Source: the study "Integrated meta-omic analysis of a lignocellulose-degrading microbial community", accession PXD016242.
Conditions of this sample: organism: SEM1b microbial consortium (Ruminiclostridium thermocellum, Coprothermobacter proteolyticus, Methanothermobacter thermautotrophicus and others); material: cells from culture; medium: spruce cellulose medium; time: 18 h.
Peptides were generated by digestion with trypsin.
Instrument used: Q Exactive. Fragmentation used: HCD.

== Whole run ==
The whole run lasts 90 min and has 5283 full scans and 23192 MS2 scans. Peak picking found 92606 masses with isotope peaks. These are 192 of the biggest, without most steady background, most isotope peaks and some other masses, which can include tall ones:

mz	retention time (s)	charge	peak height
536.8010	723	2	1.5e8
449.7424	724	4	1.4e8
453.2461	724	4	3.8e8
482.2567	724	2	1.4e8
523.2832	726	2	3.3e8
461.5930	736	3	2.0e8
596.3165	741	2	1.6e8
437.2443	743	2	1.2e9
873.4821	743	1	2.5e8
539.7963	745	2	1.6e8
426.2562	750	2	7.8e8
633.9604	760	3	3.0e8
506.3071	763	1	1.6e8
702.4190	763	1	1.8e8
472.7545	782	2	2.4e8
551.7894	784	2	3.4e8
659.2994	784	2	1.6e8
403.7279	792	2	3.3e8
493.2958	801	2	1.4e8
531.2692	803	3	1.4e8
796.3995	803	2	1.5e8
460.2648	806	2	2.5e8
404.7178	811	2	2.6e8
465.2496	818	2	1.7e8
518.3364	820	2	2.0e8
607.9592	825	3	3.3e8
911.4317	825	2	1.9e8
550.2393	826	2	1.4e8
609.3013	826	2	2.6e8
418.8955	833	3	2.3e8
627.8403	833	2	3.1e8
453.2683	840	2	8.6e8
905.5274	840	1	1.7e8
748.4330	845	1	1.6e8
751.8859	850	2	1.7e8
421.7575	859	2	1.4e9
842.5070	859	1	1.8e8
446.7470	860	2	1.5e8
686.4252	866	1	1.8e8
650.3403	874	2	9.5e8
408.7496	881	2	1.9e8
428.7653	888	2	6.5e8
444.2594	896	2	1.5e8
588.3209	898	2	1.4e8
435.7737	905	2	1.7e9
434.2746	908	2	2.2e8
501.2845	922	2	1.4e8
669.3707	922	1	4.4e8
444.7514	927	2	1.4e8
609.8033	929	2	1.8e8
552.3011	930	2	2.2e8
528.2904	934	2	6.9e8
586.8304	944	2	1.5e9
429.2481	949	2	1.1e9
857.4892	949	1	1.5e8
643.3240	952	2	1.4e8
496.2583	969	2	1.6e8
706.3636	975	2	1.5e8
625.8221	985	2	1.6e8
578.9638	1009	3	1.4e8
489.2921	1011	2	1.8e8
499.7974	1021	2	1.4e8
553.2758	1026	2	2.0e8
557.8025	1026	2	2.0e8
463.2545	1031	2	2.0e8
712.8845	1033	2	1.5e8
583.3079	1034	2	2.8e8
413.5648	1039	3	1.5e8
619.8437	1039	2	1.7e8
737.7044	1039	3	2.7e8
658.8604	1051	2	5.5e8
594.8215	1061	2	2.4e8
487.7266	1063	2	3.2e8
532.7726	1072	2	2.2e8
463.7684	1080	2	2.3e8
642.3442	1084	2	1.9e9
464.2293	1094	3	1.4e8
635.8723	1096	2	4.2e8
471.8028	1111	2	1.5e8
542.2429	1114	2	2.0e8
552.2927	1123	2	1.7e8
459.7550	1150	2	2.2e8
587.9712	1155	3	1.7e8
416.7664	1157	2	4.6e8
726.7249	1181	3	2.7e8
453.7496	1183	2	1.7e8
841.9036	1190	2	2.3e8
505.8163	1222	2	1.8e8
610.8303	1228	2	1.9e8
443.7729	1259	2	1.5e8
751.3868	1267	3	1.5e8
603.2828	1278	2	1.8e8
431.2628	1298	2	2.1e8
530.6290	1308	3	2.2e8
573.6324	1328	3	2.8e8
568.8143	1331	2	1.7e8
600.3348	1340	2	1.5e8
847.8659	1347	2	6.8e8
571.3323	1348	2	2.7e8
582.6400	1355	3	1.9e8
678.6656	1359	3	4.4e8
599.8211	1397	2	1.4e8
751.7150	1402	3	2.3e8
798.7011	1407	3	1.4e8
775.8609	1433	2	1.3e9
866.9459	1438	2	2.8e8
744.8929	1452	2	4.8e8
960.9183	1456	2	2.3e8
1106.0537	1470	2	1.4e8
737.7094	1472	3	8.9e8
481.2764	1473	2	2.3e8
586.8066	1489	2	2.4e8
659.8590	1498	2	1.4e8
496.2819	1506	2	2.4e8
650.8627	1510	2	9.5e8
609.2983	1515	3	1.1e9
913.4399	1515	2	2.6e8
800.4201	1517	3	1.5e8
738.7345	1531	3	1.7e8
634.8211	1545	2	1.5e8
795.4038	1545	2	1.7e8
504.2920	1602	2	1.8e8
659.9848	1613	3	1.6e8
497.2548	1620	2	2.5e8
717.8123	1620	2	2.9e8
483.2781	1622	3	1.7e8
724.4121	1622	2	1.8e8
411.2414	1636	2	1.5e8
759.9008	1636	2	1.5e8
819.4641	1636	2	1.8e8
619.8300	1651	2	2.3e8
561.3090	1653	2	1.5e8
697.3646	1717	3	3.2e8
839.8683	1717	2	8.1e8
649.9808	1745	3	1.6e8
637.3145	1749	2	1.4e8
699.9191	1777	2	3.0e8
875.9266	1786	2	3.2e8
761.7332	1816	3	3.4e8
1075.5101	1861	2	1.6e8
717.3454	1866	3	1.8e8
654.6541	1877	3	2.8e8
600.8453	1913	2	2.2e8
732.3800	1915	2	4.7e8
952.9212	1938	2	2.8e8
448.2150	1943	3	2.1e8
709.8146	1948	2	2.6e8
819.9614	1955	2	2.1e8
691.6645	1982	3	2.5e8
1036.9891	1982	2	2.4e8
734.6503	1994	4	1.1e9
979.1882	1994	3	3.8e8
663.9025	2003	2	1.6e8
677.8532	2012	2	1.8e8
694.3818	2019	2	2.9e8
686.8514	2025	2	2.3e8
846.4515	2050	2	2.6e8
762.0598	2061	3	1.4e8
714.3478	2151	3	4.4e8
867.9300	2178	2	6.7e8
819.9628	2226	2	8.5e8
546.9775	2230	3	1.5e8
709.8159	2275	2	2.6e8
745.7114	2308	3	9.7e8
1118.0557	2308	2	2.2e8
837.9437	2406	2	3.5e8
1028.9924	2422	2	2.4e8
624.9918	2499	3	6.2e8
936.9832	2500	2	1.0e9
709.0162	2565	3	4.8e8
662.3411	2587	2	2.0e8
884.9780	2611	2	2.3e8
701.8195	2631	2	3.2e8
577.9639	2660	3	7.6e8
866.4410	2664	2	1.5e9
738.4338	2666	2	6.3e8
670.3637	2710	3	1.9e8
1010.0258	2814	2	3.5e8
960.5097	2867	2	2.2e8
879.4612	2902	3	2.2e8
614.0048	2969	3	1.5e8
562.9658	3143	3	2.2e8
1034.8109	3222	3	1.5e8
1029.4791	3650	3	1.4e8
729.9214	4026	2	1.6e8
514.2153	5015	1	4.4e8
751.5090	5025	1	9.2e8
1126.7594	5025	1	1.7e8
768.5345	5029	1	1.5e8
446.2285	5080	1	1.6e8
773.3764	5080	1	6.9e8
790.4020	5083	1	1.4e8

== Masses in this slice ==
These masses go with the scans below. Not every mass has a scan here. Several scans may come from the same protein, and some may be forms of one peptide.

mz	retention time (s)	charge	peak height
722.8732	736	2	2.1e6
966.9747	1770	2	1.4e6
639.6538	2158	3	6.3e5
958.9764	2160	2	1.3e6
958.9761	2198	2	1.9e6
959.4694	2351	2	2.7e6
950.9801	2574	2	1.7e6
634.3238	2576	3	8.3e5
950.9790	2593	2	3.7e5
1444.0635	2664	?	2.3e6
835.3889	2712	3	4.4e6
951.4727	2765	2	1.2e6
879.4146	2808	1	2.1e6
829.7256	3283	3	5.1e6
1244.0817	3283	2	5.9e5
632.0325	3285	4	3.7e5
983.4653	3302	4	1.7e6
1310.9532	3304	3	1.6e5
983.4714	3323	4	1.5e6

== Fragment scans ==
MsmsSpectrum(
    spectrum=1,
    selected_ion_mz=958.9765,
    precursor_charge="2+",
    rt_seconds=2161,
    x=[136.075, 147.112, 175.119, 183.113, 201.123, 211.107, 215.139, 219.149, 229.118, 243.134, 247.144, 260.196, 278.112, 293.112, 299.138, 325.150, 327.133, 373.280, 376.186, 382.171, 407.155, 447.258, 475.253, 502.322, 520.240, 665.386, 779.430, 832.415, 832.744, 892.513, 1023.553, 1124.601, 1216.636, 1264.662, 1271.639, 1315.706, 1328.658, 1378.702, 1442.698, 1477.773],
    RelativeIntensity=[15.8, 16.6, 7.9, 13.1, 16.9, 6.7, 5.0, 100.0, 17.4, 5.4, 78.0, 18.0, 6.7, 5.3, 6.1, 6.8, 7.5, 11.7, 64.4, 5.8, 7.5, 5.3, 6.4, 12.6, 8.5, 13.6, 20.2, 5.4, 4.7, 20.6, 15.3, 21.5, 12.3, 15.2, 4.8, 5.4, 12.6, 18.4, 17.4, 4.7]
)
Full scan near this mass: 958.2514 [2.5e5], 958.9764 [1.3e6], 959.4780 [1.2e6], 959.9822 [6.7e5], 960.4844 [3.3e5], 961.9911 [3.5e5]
Assignments:
* 136.075 = immonium Y
* 147.112 = y1
* 201.123 = int VE-28
* 211.107 = int VE-18
* 215.139 = int EI-28
* 219.149 = a2
* 229.118 = int VE
* 243.134 = int EI
* 247.144 = b2
* 260.196 = y2
* 278.112 = int NY
* 293.112 = int YE
* 373.280 = y3
* 376.186 = b3
* 407.155 = int NYE
* 447.258 = a4
* 475.253 = b4
* 502.322 = y4
* 520.240 = int LNYE
* 665.386 = y5
* 779.430 = y6
* 892.513 = y7
* 1023.553 = y8
* 1124.601 = y9
* 1264.662 = y11-64
* 1271.639 = y10
* 1328.658 = y11
* 1378.702 = y12-64
* 1442.698 = y12
* 1477.773 = y13-64
Matches:
1. FVEVNGM[+15.9949]TMLNYEILK [99%]
From: Lipoprotein (Cthe_1098, A3DEF1, Acetivibrio thermocellus)

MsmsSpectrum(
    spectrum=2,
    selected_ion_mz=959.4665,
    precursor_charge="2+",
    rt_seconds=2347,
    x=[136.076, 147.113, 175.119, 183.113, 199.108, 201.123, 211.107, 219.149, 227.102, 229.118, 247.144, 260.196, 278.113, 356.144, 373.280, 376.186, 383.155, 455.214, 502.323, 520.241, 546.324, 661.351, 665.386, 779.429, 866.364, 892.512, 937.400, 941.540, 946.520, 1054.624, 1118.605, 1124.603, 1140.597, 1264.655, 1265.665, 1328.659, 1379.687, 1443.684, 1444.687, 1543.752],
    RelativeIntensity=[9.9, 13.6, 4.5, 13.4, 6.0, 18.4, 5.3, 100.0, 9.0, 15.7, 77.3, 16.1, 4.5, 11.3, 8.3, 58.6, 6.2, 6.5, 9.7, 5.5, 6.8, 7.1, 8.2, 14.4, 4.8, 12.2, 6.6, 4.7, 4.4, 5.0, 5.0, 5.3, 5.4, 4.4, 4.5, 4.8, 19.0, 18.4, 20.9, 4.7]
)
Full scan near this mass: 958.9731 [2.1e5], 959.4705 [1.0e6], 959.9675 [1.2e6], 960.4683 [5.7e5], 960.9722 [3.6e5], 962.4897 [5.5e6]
Compared with scan 1, the neutral mass is about 0.98 Da heavier. Recurring here: scan 1's y2, y3, y4, y5, y6, y7, y9 and y11. Shifted by that mass: that scan's y12 to 1443.684.
Assignments:
* 136.076 = immonium Y
* 147.113 = y1
* 201.123 = int VE-28
* 211.107 = int VE-18
* 219.149 = a2
* 229.118 = int VE
* 247.144 = b2
* 260.196 = y2
* 278.113 = int NY
* 373.280 = y3
* 376.186 = b3
* 502.323 = y4
* 520.241 = int LNYE
* 665.386 = y5
* 779.429 = y6
* 892.512 = y7
* 1124.603 = y9
* 1264.655 = y11-64
* 1265.665 = y11-64+i
* 1328.659 = y11
* 1379.687 = y12-64
* 1443.684 = y12
* 1444.687 = y12+i
Matches:
1. FVEVN[+0.9840]GM[+15.9949]TMLNYEILK [55%]
2. FVEVN[+0.9840]GMTM[+15.9949]LNYEILK [40%]
The doubt is over which residue is modified.
From: Lipoprotein (Cthe_1098, A3DEF1, Acetivibrio thermocellus)

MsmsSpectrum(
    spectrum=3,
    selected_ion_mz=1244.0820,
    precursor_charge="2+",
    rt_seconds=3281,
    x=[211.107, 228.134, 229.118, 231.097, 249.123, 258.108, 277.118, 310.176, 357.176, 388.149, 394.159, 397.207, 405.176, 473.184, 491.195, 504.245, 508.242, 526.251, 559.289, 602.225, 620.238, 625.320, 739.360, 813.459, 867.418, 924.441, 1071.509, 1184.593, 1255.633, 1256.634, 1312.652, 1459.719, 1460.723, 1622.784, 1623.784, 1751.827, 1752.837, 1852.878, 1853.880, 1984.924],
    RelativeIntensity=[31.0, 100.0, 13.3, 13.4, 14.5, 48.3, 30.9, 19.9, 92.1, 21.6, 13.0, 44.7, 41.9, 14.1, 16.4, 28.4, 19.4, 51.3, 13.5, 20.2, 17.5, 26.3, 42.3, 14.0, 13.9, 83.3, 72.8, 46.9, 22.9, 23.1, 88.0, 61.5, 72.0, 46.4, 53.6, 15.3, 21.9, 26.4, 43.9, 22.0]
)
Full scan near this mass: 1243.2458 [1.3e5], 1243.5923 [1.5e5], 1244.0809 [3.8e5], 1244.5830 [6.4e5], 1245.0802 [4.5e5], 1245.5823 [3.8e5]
Assignments:
* 211.107 = b2-17
* 228.134 = b2
* 229.118 = int VE
* 231.097 = int TE
* 249.123 = int EF-28
* 258.108 = int QE
* 277.118 = int EF
* 310.176 = y2
* 357.176 = b3
* 394.159 = int TEY
* 397.207 = y3
* 405.176 = int QEF
* 504.245 = b4
* 508.242 = y4-18
* 526.251 = y4
* 625.320 = y5
* 739.360 = y6
* 867.418 = y7
* 924.441 = y8
* 1071.509 = y9
* 1184.593 = y10
* 1255.633 = y11
* 1256.634 = y11+i
* 1312.652 = y12
* 1459.719 = y13
* 1460.723 = y13+i
* 1622.784 = y14
* 1623.784 = y14+i
* 1751.827 = y15
* 1752.837 = y15+i
* 1852.878 = y16
* 1853.880 = y16+i
Matches:
1. VQEFMTEYFGALFGQNVESYK [99%]
From: Lipoprotein (Cthe_1098, A3DEF1, Acetivibrio thermocellus)

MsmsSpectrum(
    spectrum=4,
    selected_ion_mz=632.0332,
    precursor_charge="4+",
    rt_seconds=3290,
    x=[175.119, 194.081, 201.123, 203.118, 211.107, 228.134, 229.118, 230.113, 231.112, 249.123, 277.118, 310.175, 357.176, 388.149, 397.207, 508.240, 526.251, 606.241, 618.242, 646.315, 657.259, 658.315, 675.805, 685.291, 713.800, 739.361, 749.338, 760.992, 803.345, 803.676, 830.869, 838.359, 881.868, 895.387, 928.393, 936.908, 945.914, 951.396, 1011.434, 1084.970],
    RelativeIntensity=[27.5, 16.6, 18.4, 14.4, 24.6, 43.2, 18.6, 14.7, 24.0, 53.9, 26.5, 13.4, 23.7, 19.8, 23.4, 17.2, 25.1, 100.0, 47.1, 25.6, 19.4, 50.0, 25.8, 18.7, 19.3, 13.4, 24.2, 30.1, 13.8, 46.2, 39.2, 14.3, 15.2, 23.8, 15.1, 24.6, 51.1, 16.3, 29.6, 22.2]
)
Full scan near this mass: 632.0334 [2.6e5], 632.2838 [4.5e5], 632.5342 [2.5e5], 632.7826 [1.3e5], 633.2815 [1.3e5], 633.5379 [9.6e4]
Assignments: no assignments
Matches: unassigned

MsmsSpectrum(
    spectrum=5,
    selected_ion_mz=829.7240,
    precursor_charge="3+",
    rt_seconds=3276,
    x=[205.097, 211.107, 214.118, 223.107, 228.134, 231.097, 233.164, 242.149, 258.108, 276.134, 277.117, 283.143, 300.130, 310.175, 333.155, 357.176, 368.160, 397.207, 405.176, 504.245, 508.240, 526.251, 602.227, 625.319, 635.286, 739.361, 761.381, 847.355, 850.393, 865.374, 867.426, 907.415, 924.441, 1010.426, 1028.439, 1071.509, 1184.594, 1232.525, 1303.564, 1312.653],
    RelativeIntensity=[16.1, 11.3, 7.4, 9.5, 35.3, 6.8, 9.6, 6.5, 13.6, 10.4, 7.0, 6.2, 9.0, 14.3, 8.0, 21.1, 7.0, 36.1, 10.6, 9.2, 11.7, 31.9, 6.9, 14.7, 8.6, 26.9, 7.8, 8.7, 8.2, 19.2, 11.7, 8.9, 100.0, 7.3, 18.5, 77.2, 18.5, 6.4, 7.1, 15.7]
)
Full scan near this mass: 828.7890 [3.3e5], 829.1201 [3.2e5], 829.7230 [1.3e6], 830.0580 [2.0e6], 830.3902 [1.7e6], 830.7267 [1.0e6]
Same neutral mass as scan 3, at another charge and at about the same time. Shared peaks include scan 3's y4, y5, y6, y7, y8, y9, y10 and y12.
Assignments:
* 205.097 = int FG
* 211.107 = b2-17
* 214.118 = int NV
* 228.134 = b2
* 231.097 = int TE
* 242.149 = int GAL
* 258.108 = int QE
* 276.134 = int FGA
* 277.117 = int EF
* 300.130 = int GQN
* 310.175 = y2
* 333.155 = int FGQ
* 357.176 = b3
* 368.160 = int YFG
* 397.207 = y3
* 405.176 = int QEF
* 504.245 = b4
* 508.240 = y4-18
* 526.251 = y4
* 625.319 = y5
* 635.286 = b5
* 739.361 = y6
* 850.393 = y7-17
* 865.374 = b7
* 867.426 = y7
* 907.415 = y8-17
* 924.441 = y8
* 1010.426 = b8-18
* 1028.439 = b8
* 1071.509 = y9
* 1184.594 = y10
* 1232.525 = b10
* 1303.564 = b11
* 1312.653 = y12
Matches:
1. VQEFMTEYFGALFGQNVESYK [99%]
From: Lipoprotein (Cthe_1098, A3DEF1, Acetivibrio thermocellus)

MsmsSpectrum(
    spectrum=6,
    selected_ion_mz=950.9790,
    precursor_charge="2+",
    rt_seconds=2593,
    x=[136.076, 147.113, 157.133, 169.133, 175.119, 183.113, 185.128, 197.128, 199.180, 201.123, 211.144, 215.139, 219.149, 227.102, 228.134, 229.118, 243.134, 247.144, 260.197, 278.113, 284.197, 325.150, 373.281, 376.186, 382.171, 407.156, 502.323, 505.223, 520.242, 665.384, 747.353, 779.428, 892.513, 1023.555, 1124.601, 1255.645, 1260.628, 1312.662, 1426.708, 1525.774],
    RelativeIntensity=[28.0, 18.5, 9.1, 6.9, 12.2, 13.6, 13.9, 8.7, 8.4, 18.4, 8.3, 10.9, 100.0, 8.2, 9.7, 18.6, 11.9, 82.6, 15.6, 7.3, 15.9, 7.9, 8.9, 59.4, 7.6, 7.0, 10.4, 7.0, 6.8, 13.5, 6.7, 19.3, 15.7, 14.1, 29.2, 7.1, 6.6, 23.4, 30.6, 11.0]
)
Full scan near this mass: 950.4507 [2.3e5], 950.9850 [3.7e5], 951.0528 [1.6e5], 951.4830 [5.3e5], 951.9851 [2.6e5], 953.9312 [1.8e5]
Relative to scan 1, the neutral mass is about 15.99 Da lighter. The peaks in common include scan 1's y2, y3, y4, y5, y6, y7, y8 and y9. Moved by the same mass: scan 1's y10 to 1255.645, y11 to 1312.662, y12 to 1426.708.
Assignments:
* 136.076 = immonium Y
* 147.113 = y1
* 201.123 = int VE-28
* 215.139 = int EI-28
* 219.149 = a2
* 228.134 = int LN
* 229.118 = int VE
* 243.134 = int EI
* 247.144 = b2
* 260.197 = y2
* 278.113 = int NY
* 373.281 = y3
* 376.186 = b3
* 407.156 = int NYE
* 502.323 = y4
* 520.242 = int LNYE
* 665.384 = y5
* 779.428 = y6
* 892.513 = y7
* 1023.555 = y8
* 1124.601 = y9
* 1255.645 = y10
* 1312.662 = y11
* 1426.708 = y12
* 1525.774 = y13
Matches:
1. FVEVNGMTMLNYEILK [99%]
From: Lipoprotein (Cthe_1098, A3DEF1, Acetivibrio thermocellus)

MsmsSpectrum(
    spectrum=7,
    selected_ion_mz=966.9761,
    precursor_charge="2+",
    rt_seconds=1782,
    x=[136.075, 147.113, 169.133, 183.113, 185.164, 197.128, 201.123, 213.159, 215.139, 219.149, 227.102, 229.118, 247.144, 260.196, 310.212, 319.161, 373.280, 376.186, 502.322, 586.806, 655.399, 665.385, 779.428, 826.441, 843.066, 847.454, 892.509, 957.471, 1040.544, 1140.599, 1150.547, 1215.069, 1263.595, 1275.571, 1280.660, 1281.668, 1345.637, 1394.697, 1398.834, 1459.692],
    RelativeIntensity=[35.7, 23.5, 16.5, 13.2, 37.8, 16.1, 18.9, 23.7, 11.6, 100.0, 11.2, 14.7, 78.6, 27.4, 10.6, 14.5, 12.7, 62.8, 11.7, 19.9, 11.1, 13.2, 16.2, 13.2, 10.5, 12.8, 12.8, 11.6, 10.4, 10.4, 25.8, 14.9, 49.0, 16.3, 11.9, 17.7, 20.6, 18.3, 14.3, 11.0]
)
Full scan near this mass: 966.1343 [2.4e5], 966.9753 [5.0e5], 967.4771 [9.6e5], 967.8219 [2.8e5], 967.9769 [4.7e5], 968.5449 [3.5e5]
Against scan 1, this peptide measures about 16.00 Da heavier. The peaks in common include scan 1's b3, y1, y2, y3, y4, y5, y6 and y7. Shifted by that mass: that scan's y9 to 1140.599.
Assignments:
* 136.075 = immonium Y
* 147.113 = y1
* 201.123 = int VE-28
* 219.149 = a2
* 229.118 = int VE
* 247.144 = b2
* 260.196 = y2
* 373.280 = y3
* 376.186 = b3
* 502.322 = y4
* 665.385 = y5
* 779.428 = y6
* 892.509 = y7
* 1140.599 = y9
* 1280.660 = y11-64
* 1281.668 = y11-64+i
* 1394.697 = y12-64
Matches:
1. FVEVNGM[+15.9949]TM[+15.9949]LNYEILK [99%]
From: Lipoprotein (Cthe_1098, A3DEF1, Acetivibrio thermocellus)

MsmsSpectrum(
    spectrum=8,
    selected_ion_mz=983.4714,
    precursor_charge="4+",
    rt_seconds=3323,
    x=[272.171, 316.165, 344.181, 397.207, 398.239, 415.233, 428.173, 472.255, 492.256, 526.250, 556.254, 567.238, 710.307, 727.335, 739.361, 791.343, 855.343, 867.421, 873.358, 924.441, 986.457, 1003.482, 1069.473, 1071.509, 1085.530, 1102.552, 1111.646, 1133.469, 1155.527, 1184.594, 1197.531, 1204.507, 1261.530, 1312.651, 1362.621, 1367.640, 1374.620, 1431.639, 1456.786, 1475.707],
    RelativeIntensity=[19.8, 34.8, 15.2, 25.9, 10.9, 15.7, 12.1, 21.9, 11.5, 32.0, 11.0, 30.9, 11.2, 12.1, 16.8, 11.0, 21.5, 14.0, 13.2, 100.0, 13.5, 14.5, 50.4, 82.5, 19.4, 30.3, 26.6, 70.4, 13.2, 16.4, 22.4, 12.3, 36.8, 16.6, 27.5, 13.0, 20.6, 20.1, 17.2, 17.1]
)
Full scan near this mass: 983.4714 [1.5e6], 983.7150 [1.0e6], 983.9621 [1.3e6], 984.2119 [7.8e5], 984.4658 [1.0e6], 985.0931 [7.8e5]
Against scan 5, this peptide measures about 1443.71 Da heavier. Recurring here: that scan's y3, y4, y6, y7, y8, y9, y10 and y12.
Assignments:
* 344.181 = b3
* 397.207 = y3
* 526.250 = y4
* 727.335 = b19^3
* 739.361 = y6
* 867.421 = y7
* 924.441 = y8
* 1071.509 = y9
* 1184.594 = y10
* 1312.651 = y12
Matches:
1. IETPDTSAEEDKKVQEFMTEYFGALFGQNVESYK [90%]
From: Lipoprotein (Cthe_1098, A3DEF1, Acetivibrio thermocellus)

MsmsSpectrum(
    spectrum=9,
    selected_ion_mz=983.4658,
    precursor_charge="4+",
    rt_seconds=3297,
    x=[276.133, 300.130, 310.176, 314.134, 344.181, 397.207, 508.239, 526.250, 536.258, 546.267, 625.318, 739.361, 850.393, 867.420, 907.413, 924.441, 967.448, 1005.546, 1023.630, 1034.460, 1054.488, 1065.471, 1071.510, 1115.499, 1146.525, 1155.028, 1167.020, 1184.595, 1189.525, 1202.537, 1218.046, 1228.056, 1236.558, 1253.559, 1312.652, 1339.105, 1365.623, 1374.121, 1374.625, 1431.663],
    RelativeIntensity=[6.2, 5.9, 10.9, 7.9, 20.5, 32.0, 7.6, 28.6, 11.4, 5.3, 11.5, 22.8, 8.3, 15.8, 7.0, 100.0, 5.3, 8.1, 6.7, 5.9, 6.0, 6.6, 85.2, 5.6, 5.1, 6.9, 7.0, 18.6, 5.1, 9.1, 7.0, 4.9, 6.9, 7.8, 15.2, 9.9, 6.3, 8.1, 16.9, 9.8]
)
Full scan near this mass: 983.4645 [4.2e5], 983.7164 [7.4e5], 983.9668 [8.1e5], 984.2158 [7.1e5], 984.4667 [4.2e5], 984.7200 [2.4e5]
Same precursor as scan 8 and at about the same time. The peaks in common include scan 8's y3, y4, y6, y7, y8, y9, y10 and y12.
Assignments:
* 276.133 = int FGA
* 300.130 = int GQN
* 310.176 = y2
* 314.134 = int TPD
* 344.181 = b3
* 397.207 = y3
* 508.239 = y4-18
* 526.250 = y4
* 536.258 = y9^2
* 625.318 = y5
* 739.361 = y6
* 850.393 = y7-17
* 867.420 = y7
* 907.413 = y8-17
* 924.441 = y8
* 1054.488 = y9-17
* 1071.510 = y9
* 1155.028 = b20^2
* 1184.595 = y10
* 1236.558 = b21^2
* 1312.652 = y12
* 1374.121 = b24^2
* 1374.625 = b24^2+i
Matches:
1. IETPDTSAEEDKKVQEFMTEYFGALFGQNVESYK [90%]
From: Lipoprotein (Cthe_1098, A3DEF1, Acetivibrio thermocellus)

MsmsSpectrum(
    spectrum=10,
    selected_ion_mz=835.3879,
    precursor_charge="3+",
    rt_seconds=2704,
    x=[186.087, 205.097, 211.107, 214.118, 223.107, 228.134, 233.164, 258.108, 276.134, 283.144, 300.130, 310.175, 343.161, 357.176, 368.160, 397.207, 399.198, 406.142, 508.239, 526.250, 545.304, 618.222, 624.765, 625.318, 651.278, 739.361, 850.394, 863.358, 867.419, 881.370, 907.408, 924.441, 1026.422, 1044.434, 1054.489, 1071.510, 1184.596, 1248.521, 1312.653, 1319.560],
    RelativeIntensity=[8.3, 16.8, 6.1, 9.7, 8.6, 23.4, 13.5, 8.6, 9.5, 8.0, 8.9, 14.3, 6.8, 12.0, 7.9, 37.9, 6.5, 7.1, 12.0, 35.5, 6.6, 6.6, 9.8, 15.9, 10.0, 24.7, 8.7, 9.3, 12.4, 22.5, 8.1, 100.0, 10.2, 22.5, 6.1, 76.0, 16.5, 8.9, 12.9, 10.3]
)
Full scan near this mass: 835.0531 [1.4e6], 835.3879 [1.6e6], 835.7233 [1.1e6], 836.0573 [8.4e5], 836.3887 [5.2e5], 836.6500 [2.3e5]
Assignments:
* 186.087 = int GQ
* 205.097 = int FG
* 211.107 = b2-17
* 214.118 = int NV
* 228.134 = b2
* 258.108 = int QE
* 276.134 = int FGA
* 300.130 = int GQN
* 310.175 = y2
* 343.161 = int NVE
* 357.176 = b3
* 368.160 = int YFG
* 397.207 = y3
* 399.198 = int GQNV
* 508.239 = y4-18
* 526.250 = y4
* 625.318 = y5
* 651.278 = b5
* 739.361 = y6
* 850.394 = y7-17
* 863.358 = b7-18
* 867.419 = y7
* 881.370 = b7
* 907.408 = y8-17
* 924.441 = y8
* 1026.422 = b8-18
* 1044.434 = b8
* 1054.489 = y9-17
* 1071.510 = y9
* 1184.596 = y10
* 1248.521 = b10
* 1312.653 = y12
* 1319.560 = b11
Matches:
1. VQEFM[+15.9949]TEYFGALFGQNVESYK as its M+1 isotope [99%]
From: Lipoprotein (Cthe_1098, A3DEF1, Acetivibrio thermocellus)

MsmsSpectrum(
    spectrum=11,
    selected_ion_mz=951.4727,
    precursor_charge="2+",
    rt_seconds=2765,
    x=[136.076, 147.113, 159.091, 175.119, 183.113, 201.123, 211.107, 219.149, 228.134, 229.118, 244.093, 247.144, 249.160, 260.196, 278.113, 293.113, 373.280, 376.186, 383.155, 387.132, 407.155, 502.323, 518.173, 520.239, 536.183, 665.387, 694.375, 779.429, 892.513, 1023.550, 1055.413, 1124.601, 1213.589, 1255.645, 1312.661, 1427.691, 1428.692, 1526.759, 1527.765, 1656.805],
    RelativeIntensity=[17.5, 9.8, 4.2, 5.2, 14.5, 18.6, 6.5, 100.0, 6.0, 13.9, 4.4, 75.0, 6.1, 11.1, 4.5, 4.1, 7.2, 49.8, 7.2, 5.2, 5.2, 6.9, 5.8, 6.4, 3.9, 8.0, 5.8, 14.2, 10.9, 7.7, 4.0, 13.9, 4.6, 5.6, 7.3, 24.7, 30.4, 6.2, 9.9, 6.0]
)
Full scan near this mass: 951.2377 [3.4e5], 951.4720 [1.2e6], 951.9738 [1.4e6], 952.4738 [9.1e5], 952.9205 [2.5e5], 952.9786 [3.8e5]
Relative to scan 6, this peptide measures about 0.99 Da heavier. Recurring here: scan 6's y4, y5, y6, y7, y8, y9, y10 and y11. Moved by the same mass: that scan's y12 to 1427.691, y13 to 1526.759.
Assignments:
* 136.076 = immonium Y
* 147.113 = y1
* 201.123 = int VE-28
* 211.107 = int VE-18
* 219.149 = a2
* 228.134 = int LN
* 229.118 = int VE
* 247.144 = b2
* 260.196 = y2
* 278.113 = int NY
* 293.113 = int YE
* 373.280 = y3
* 376.186 = b3
* 407.155 = int NYE
* 502.323 = y4
* 520.239 = int LNYE
* 665.387 = y5
* 779.429 = y6
* 892.513 = y7
* 1023.550 = y8
* 1124.601 = y9
* 1255.645 = y10
* 1312.661 = y11
* 1427.691 = y12
* 1428.692 = y12+i
* 1526.759 = y13
* 1527.765 = y13+i
Matches:
1. FVEVN[+0.9840]GMTMLNYEILK [99%]
From: Lipoprotein (Cthe_1098, A3DEF1, Acetivibrio thermocellus)

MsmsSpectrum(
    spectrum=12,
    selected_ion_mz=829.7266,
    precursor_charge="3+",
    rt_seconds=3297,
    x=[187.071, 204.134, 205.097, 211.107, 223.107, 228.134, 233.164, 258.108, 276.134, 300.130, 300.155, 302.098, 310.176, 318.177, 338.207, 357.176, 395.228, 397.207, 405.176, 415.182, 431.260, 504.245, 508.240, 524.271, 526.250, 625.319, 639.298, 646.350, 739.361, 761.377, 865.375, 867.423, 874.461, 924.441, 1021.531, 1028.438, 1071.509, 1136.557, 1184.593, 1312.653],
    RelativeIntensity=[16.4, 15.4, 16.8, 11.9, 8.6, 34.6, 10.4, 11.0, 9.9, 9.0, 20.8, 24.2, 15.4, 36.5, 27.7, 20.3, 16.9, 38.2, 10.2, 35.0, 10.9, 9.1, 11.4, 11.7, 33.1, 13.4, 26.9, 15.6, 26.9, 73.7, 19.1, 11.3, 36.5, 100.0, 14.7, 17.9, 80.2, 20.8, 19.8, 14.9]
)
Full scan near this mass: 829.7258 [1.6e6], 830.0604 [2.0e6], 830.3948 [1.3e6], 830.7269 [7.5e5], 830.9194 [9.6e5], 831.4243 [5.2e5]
Same precursor as scan 5 and at about the same time. The peaks in common include that scan's y4, y5, y6, y7, y8, y9, y10 and y12.
Assignments:
* 205.097 = int FG
* 211.107 = b2-17
* 228.134 = b2
* 258.108 = int QE
* 276.134 = int FGA
* 300.130 = int GQN
* 310.176 = y2
* 357.176 = b3
* 397.207 = y3
* 405.176 = int QEF
* 504.245 = b4
* 508.240 = y4-18
* 526.250 = y4
* 625.319 = y5
* 739.361 = y6
* 865.375 = b7
* 867.423 = y7
* 924.441 = y8
* 1028.438 = b8
* 1071.509 = y9
* 1184.593 = y10
* 1312.653 = y12
Matches:
1. VQEFMTEYFGALFGQNVESYK [99%]
From: Lipoprotein (Cthe_1098, A3DEF1, Acetivibrio thermocellus)

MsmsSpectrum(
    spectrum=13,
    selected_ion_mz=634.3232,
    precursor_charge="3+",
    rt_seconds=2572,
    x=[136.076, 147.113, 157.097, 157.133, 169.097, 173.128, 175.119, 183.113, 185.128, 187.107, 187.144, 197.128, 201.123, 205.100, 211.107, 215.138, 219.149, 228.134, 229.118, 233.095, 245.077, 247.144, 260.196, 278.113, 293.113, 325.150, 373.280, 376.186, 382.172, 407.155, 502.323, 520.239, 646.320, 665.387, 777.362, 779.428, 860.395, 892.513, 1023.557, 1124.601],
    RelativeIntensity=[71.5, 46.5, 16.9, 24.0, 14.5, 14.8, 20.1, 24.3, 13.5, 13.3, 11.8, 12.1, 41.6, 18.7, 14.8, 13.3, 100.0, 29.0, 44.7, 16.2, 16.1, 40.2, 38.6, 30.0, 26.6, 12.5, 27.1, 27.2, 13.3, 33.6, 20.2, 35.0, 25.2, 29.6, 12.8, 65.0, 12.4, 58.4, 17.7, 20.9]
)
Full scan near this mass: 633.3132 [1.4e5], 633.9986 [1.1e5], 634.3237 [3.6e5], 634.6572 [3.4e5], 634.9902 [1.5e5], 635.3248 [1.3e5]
The same neutral mass as scan 6, in a different charge state and at about the same time. Shared peaks include that scan's y2, y3, y4, y5, y6, y7, y8 and y9.
Assignments:
* 136.076 = immonium Y
* 147.113 = y1
* 187.144 = y3^2
* 201.123 = int VE-28
* 205.100 = int MT-28
* 211.107 = int VE-18
* 219.149 = a2
* 228.134 = int LN
* 229.118 = int VE
* 233.095 = int MT
* 247.144 = b2
* 260.196 = y2
* 278.113 = int NY
* 293.113 = int YE
* 373.280 = y3
* 376.186 = b3
* 407.155 = int NYE
* 502.323 = y4
* 520.239 = int LNYE
* 646.320 = b6
* 665.387 = y5
* 777.362 = b7
* 779.428 = y6
* 860.395 = b8-18
* 892.513 = y7
* 1023.557 = y8
* 1124.601 = y9
Matches:
1. FVEVNGMTMLNYEILK [99%]
From: Lipoprotein (Cthe_1098, A3DEF1, Acetivibrio thermocellus)

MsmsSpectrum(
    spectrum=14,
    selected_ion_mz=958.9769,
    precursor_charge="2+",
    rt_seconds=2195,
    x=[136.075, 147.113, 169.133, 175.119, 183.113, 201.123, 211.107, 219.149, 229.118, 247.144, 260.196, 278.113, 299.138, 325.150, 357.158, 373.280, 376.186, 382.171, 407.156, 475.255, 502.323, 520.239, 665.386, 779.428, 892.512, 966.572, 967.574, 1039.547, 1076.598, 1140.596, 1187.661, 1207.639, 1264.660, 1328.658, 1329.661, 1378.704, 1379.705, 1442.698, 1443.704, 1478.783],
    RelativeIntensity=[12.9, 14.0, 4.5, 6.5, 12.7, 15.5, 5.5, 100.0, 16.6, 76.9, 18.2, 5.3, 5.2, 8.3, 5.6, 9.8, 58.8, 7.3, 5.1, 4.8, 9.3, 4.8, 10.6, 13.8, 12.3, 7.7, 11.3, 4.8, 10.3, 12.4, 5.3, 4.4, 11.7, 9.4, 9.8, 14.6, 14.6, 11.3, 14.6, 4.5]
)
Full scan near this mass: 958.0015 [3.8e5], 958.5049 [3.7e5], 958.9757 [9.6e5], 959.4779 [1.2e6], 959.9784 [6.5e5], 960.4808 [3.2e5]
The same precursor as scan 1. A modification may sit on another residue here, which would move the fragments between the two sites. Recurring here: that scan's y2, y3, y4, y5, y6, y7, y11 and y12.
Assignments:
* 136.075 = immonium Y
* 147.113 = y1
* 201.123 = int VE-28
* 211.107 = int VE-18
* 219.149 = a2
* 229.118 = int VE
* 247.144 = b2
* 260.196 = y2
* 278.113 = int NY
* 373.280 = y3
* 376.186 = b3
* 407.156 = int NYE
* 475.255 = b4
* 502.323 = y4
* 520.239 = int LNYE
* 665.386 = y5
* 779.428 = y6
* 892.512 = y7
* 1039.547 = y8
* 1076.598 = y9-64
* 1140.596 = y9
* 1207.639 = y10-64
* 1264.660 = y11-64
* 1328.658 = y11
* 1329.661 = y11+i
* 1378.704 = y12-64
* 1379.705 = y12-64+i
* 1442.698 = y12
* 1443.704 = y12+i
Matches:
1. FVEVNGMTM[+15.9949]LNYEILK [99%]
From: Lipoprotein (Cthe_1098, A3DEF1, Acetivibrio thermocellus)

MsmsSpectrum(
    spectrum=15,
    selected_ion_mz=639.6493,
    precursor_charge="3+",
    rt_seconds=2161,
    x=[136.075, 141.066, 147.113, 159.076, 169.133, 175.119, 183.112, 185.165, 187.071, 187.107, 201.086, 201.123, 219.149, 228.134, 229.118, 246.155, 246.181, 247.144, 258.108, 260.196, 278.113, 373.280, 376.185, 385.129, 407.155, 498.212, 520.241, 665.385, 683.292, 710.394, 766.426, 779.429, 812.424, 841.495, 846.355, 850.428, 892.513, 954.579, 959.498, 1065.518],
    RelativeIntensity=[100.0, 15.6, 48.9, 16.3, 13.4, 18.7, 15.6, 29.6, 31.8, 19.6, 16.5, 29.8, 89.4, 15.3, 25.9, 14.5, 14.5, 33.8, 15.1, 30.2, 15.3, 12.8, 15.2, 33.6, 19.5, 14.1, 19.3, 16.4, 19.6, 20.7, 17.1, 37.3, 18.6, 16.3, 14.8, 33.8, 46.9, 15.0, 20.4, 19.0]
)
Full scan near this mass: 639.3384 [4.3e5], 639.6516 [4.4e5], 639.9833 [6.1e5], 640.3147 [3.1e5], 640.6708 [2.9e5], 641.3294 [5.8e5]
Assignments:
* 136.075 = immonium Y
* 147.113 = y1
* 201.123 = int VE-28
* 219.149 = a2
* 228.134 = int LN
* 229.118 = int VE
* 247.144 = b2
* 260.196 = y2
* 278.113 = int NY
* 373.280 = y3
* 376.185 = b3
* 407.155 = int NYE
* 520.241 = int LNYE
* 665.385 = y5
* 779.429 = y6
* 892.513 = y7
Matches:
1. FVEVNGM[+15.9949]TMLNYEILK [50%]
2. FVEVNGMTM[+15.9949]LNYEILK [40%]
The doubt is over which residue is modified.
From: Lipoprotein (Cthe_1098, A3DEF1, Acetivibrio thermocellus)

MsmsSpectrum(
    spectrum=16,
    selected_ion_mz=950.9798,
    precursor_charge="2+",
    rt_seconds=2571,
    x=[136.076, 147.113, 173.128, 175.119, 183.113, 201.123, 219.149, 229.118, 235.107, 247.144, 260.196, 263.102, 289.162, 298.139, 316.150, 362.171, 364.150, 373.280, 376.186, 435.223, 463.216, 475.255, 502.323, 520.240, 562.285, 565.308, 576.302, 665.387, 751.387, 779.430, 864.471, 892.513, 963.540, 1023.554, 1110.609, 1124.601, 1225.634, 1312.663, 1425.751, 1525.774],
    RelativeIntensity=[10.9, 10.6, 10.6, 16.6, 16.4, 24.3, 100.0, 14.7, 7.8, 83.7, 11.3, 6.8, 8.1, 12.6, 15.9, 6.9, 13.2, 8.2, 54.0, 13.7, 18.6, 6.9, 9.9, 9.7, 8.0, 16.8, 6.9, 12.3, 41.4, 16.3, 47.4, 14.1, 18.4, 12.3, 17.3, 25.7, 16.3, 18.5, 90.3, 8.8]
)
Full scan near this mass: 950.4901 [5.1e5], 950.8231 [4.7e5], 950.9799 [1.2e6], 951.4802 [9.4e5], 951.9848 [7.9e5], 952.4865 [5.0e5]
Same precursor as scan 6 and at about the same time. Shared peaks include that scan's y4, y5, y6, y7, y8, y9, y11 and y13.
Assignments:
* 136.076 = immonium Y
* 147.113 = y1
* 201.123 = int VE-28
* 219.149 = a2
* 229.118 = int VE
* 247.144 = b2
* 260.196 = y2
* 373.280 = y3
* 376.186 = b3
* 475.255 = b4
* 502.323 = y4
* 520.240 = int LNYE
* 665.387 = y5
* 779.430 = y6
* 892.513 = y7
* 1023.554 = y8
* 1124.601 = y9
* 1312.663 = y11
* 1525.774 = y13
Matches:
1. FVEVNGMTMLNYEILK [99%]
From: Lipoprotein (Cthe_1098, A3DEF1, Acetivibrio thermocellus)

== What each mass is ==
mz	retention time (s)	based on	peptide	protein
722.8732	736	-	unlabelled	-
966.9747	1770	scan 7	FVEVNGM[+15.9949]TM[+15.9949]LNYEILK	Lipoprotein (A3DEF1)
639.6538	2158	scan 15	FVEVNGM[+15.9949]TMLNYEILK (site uncertain)	Lipoprotein (A3DEF1)
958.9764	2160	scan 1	FVEVNGM[+15.9949]TMLNYEILK	Lipoprotein (A3DEF1)
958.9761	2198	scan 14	FVEVNGMTM[+15.9949]LNYEILK	Lipoprotein (A3DEF1)
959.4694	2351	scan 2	FVEVN[+0.9840]GM[+15.9949]TMLNYEILK (site uncertain)	Lipoprotein (A3DEF1)
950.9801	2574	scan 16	FVEVNGMTMLNYEILK	Lipoprotein (A3DEF1)
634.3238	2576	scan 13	FVEVNGMTMLNYEILK	Lipoprotein (A3DEF1)
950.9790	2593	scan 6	FVEVNGMTMLNYEILK	Lipoprotein (A3DEF1)
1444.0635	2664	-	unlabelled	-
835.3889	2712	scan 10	VQEFM[+15.9949]TEYFGALFGQNVESYK as its M+1 isotope	Lipoprotein (A3DEF1)
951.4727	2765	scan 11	FVEVN[+0.9840]GMTMLNYEILK	Lipoprotein (A3DEF1)
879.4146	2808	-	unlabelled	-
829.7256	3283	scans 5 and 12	VQEFMTEYFGALFGQNVESYK	Lipoprotein (A3DEF1)
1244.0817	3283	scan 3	VQEFMTEYFGALFGQNVESYK	Lipoprotein (A3DEF1)
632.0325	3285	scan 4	unlabelled	-
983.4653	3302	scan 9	IETPDTSAEEDKKVQEFMTEYFGALFGQNVESYK	Lipoprotein (A3DEF1)
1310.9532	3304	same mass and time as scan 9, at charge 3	IETPDTSAEEDKKVQEFMTEYFGALFGQNVESYK	Lipoprotein (A3DEF1)
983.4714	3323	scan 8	IETPDTSAEEDKKVQEFMTEYFGALFGQNVESYK	Lipoprotein (A3DEF1)

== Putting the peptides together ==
- Scans 1, 2, 3, 5, 6, 7, 8, 9, 10, 11, 12, 13, 14, 15 and 16: 3 peptides of Lipoprotein (Cthe_1098, A3DEF1, Acetivibrio thermocellus). These scans cover residues 40-73 and 110-125 of its 429 residues.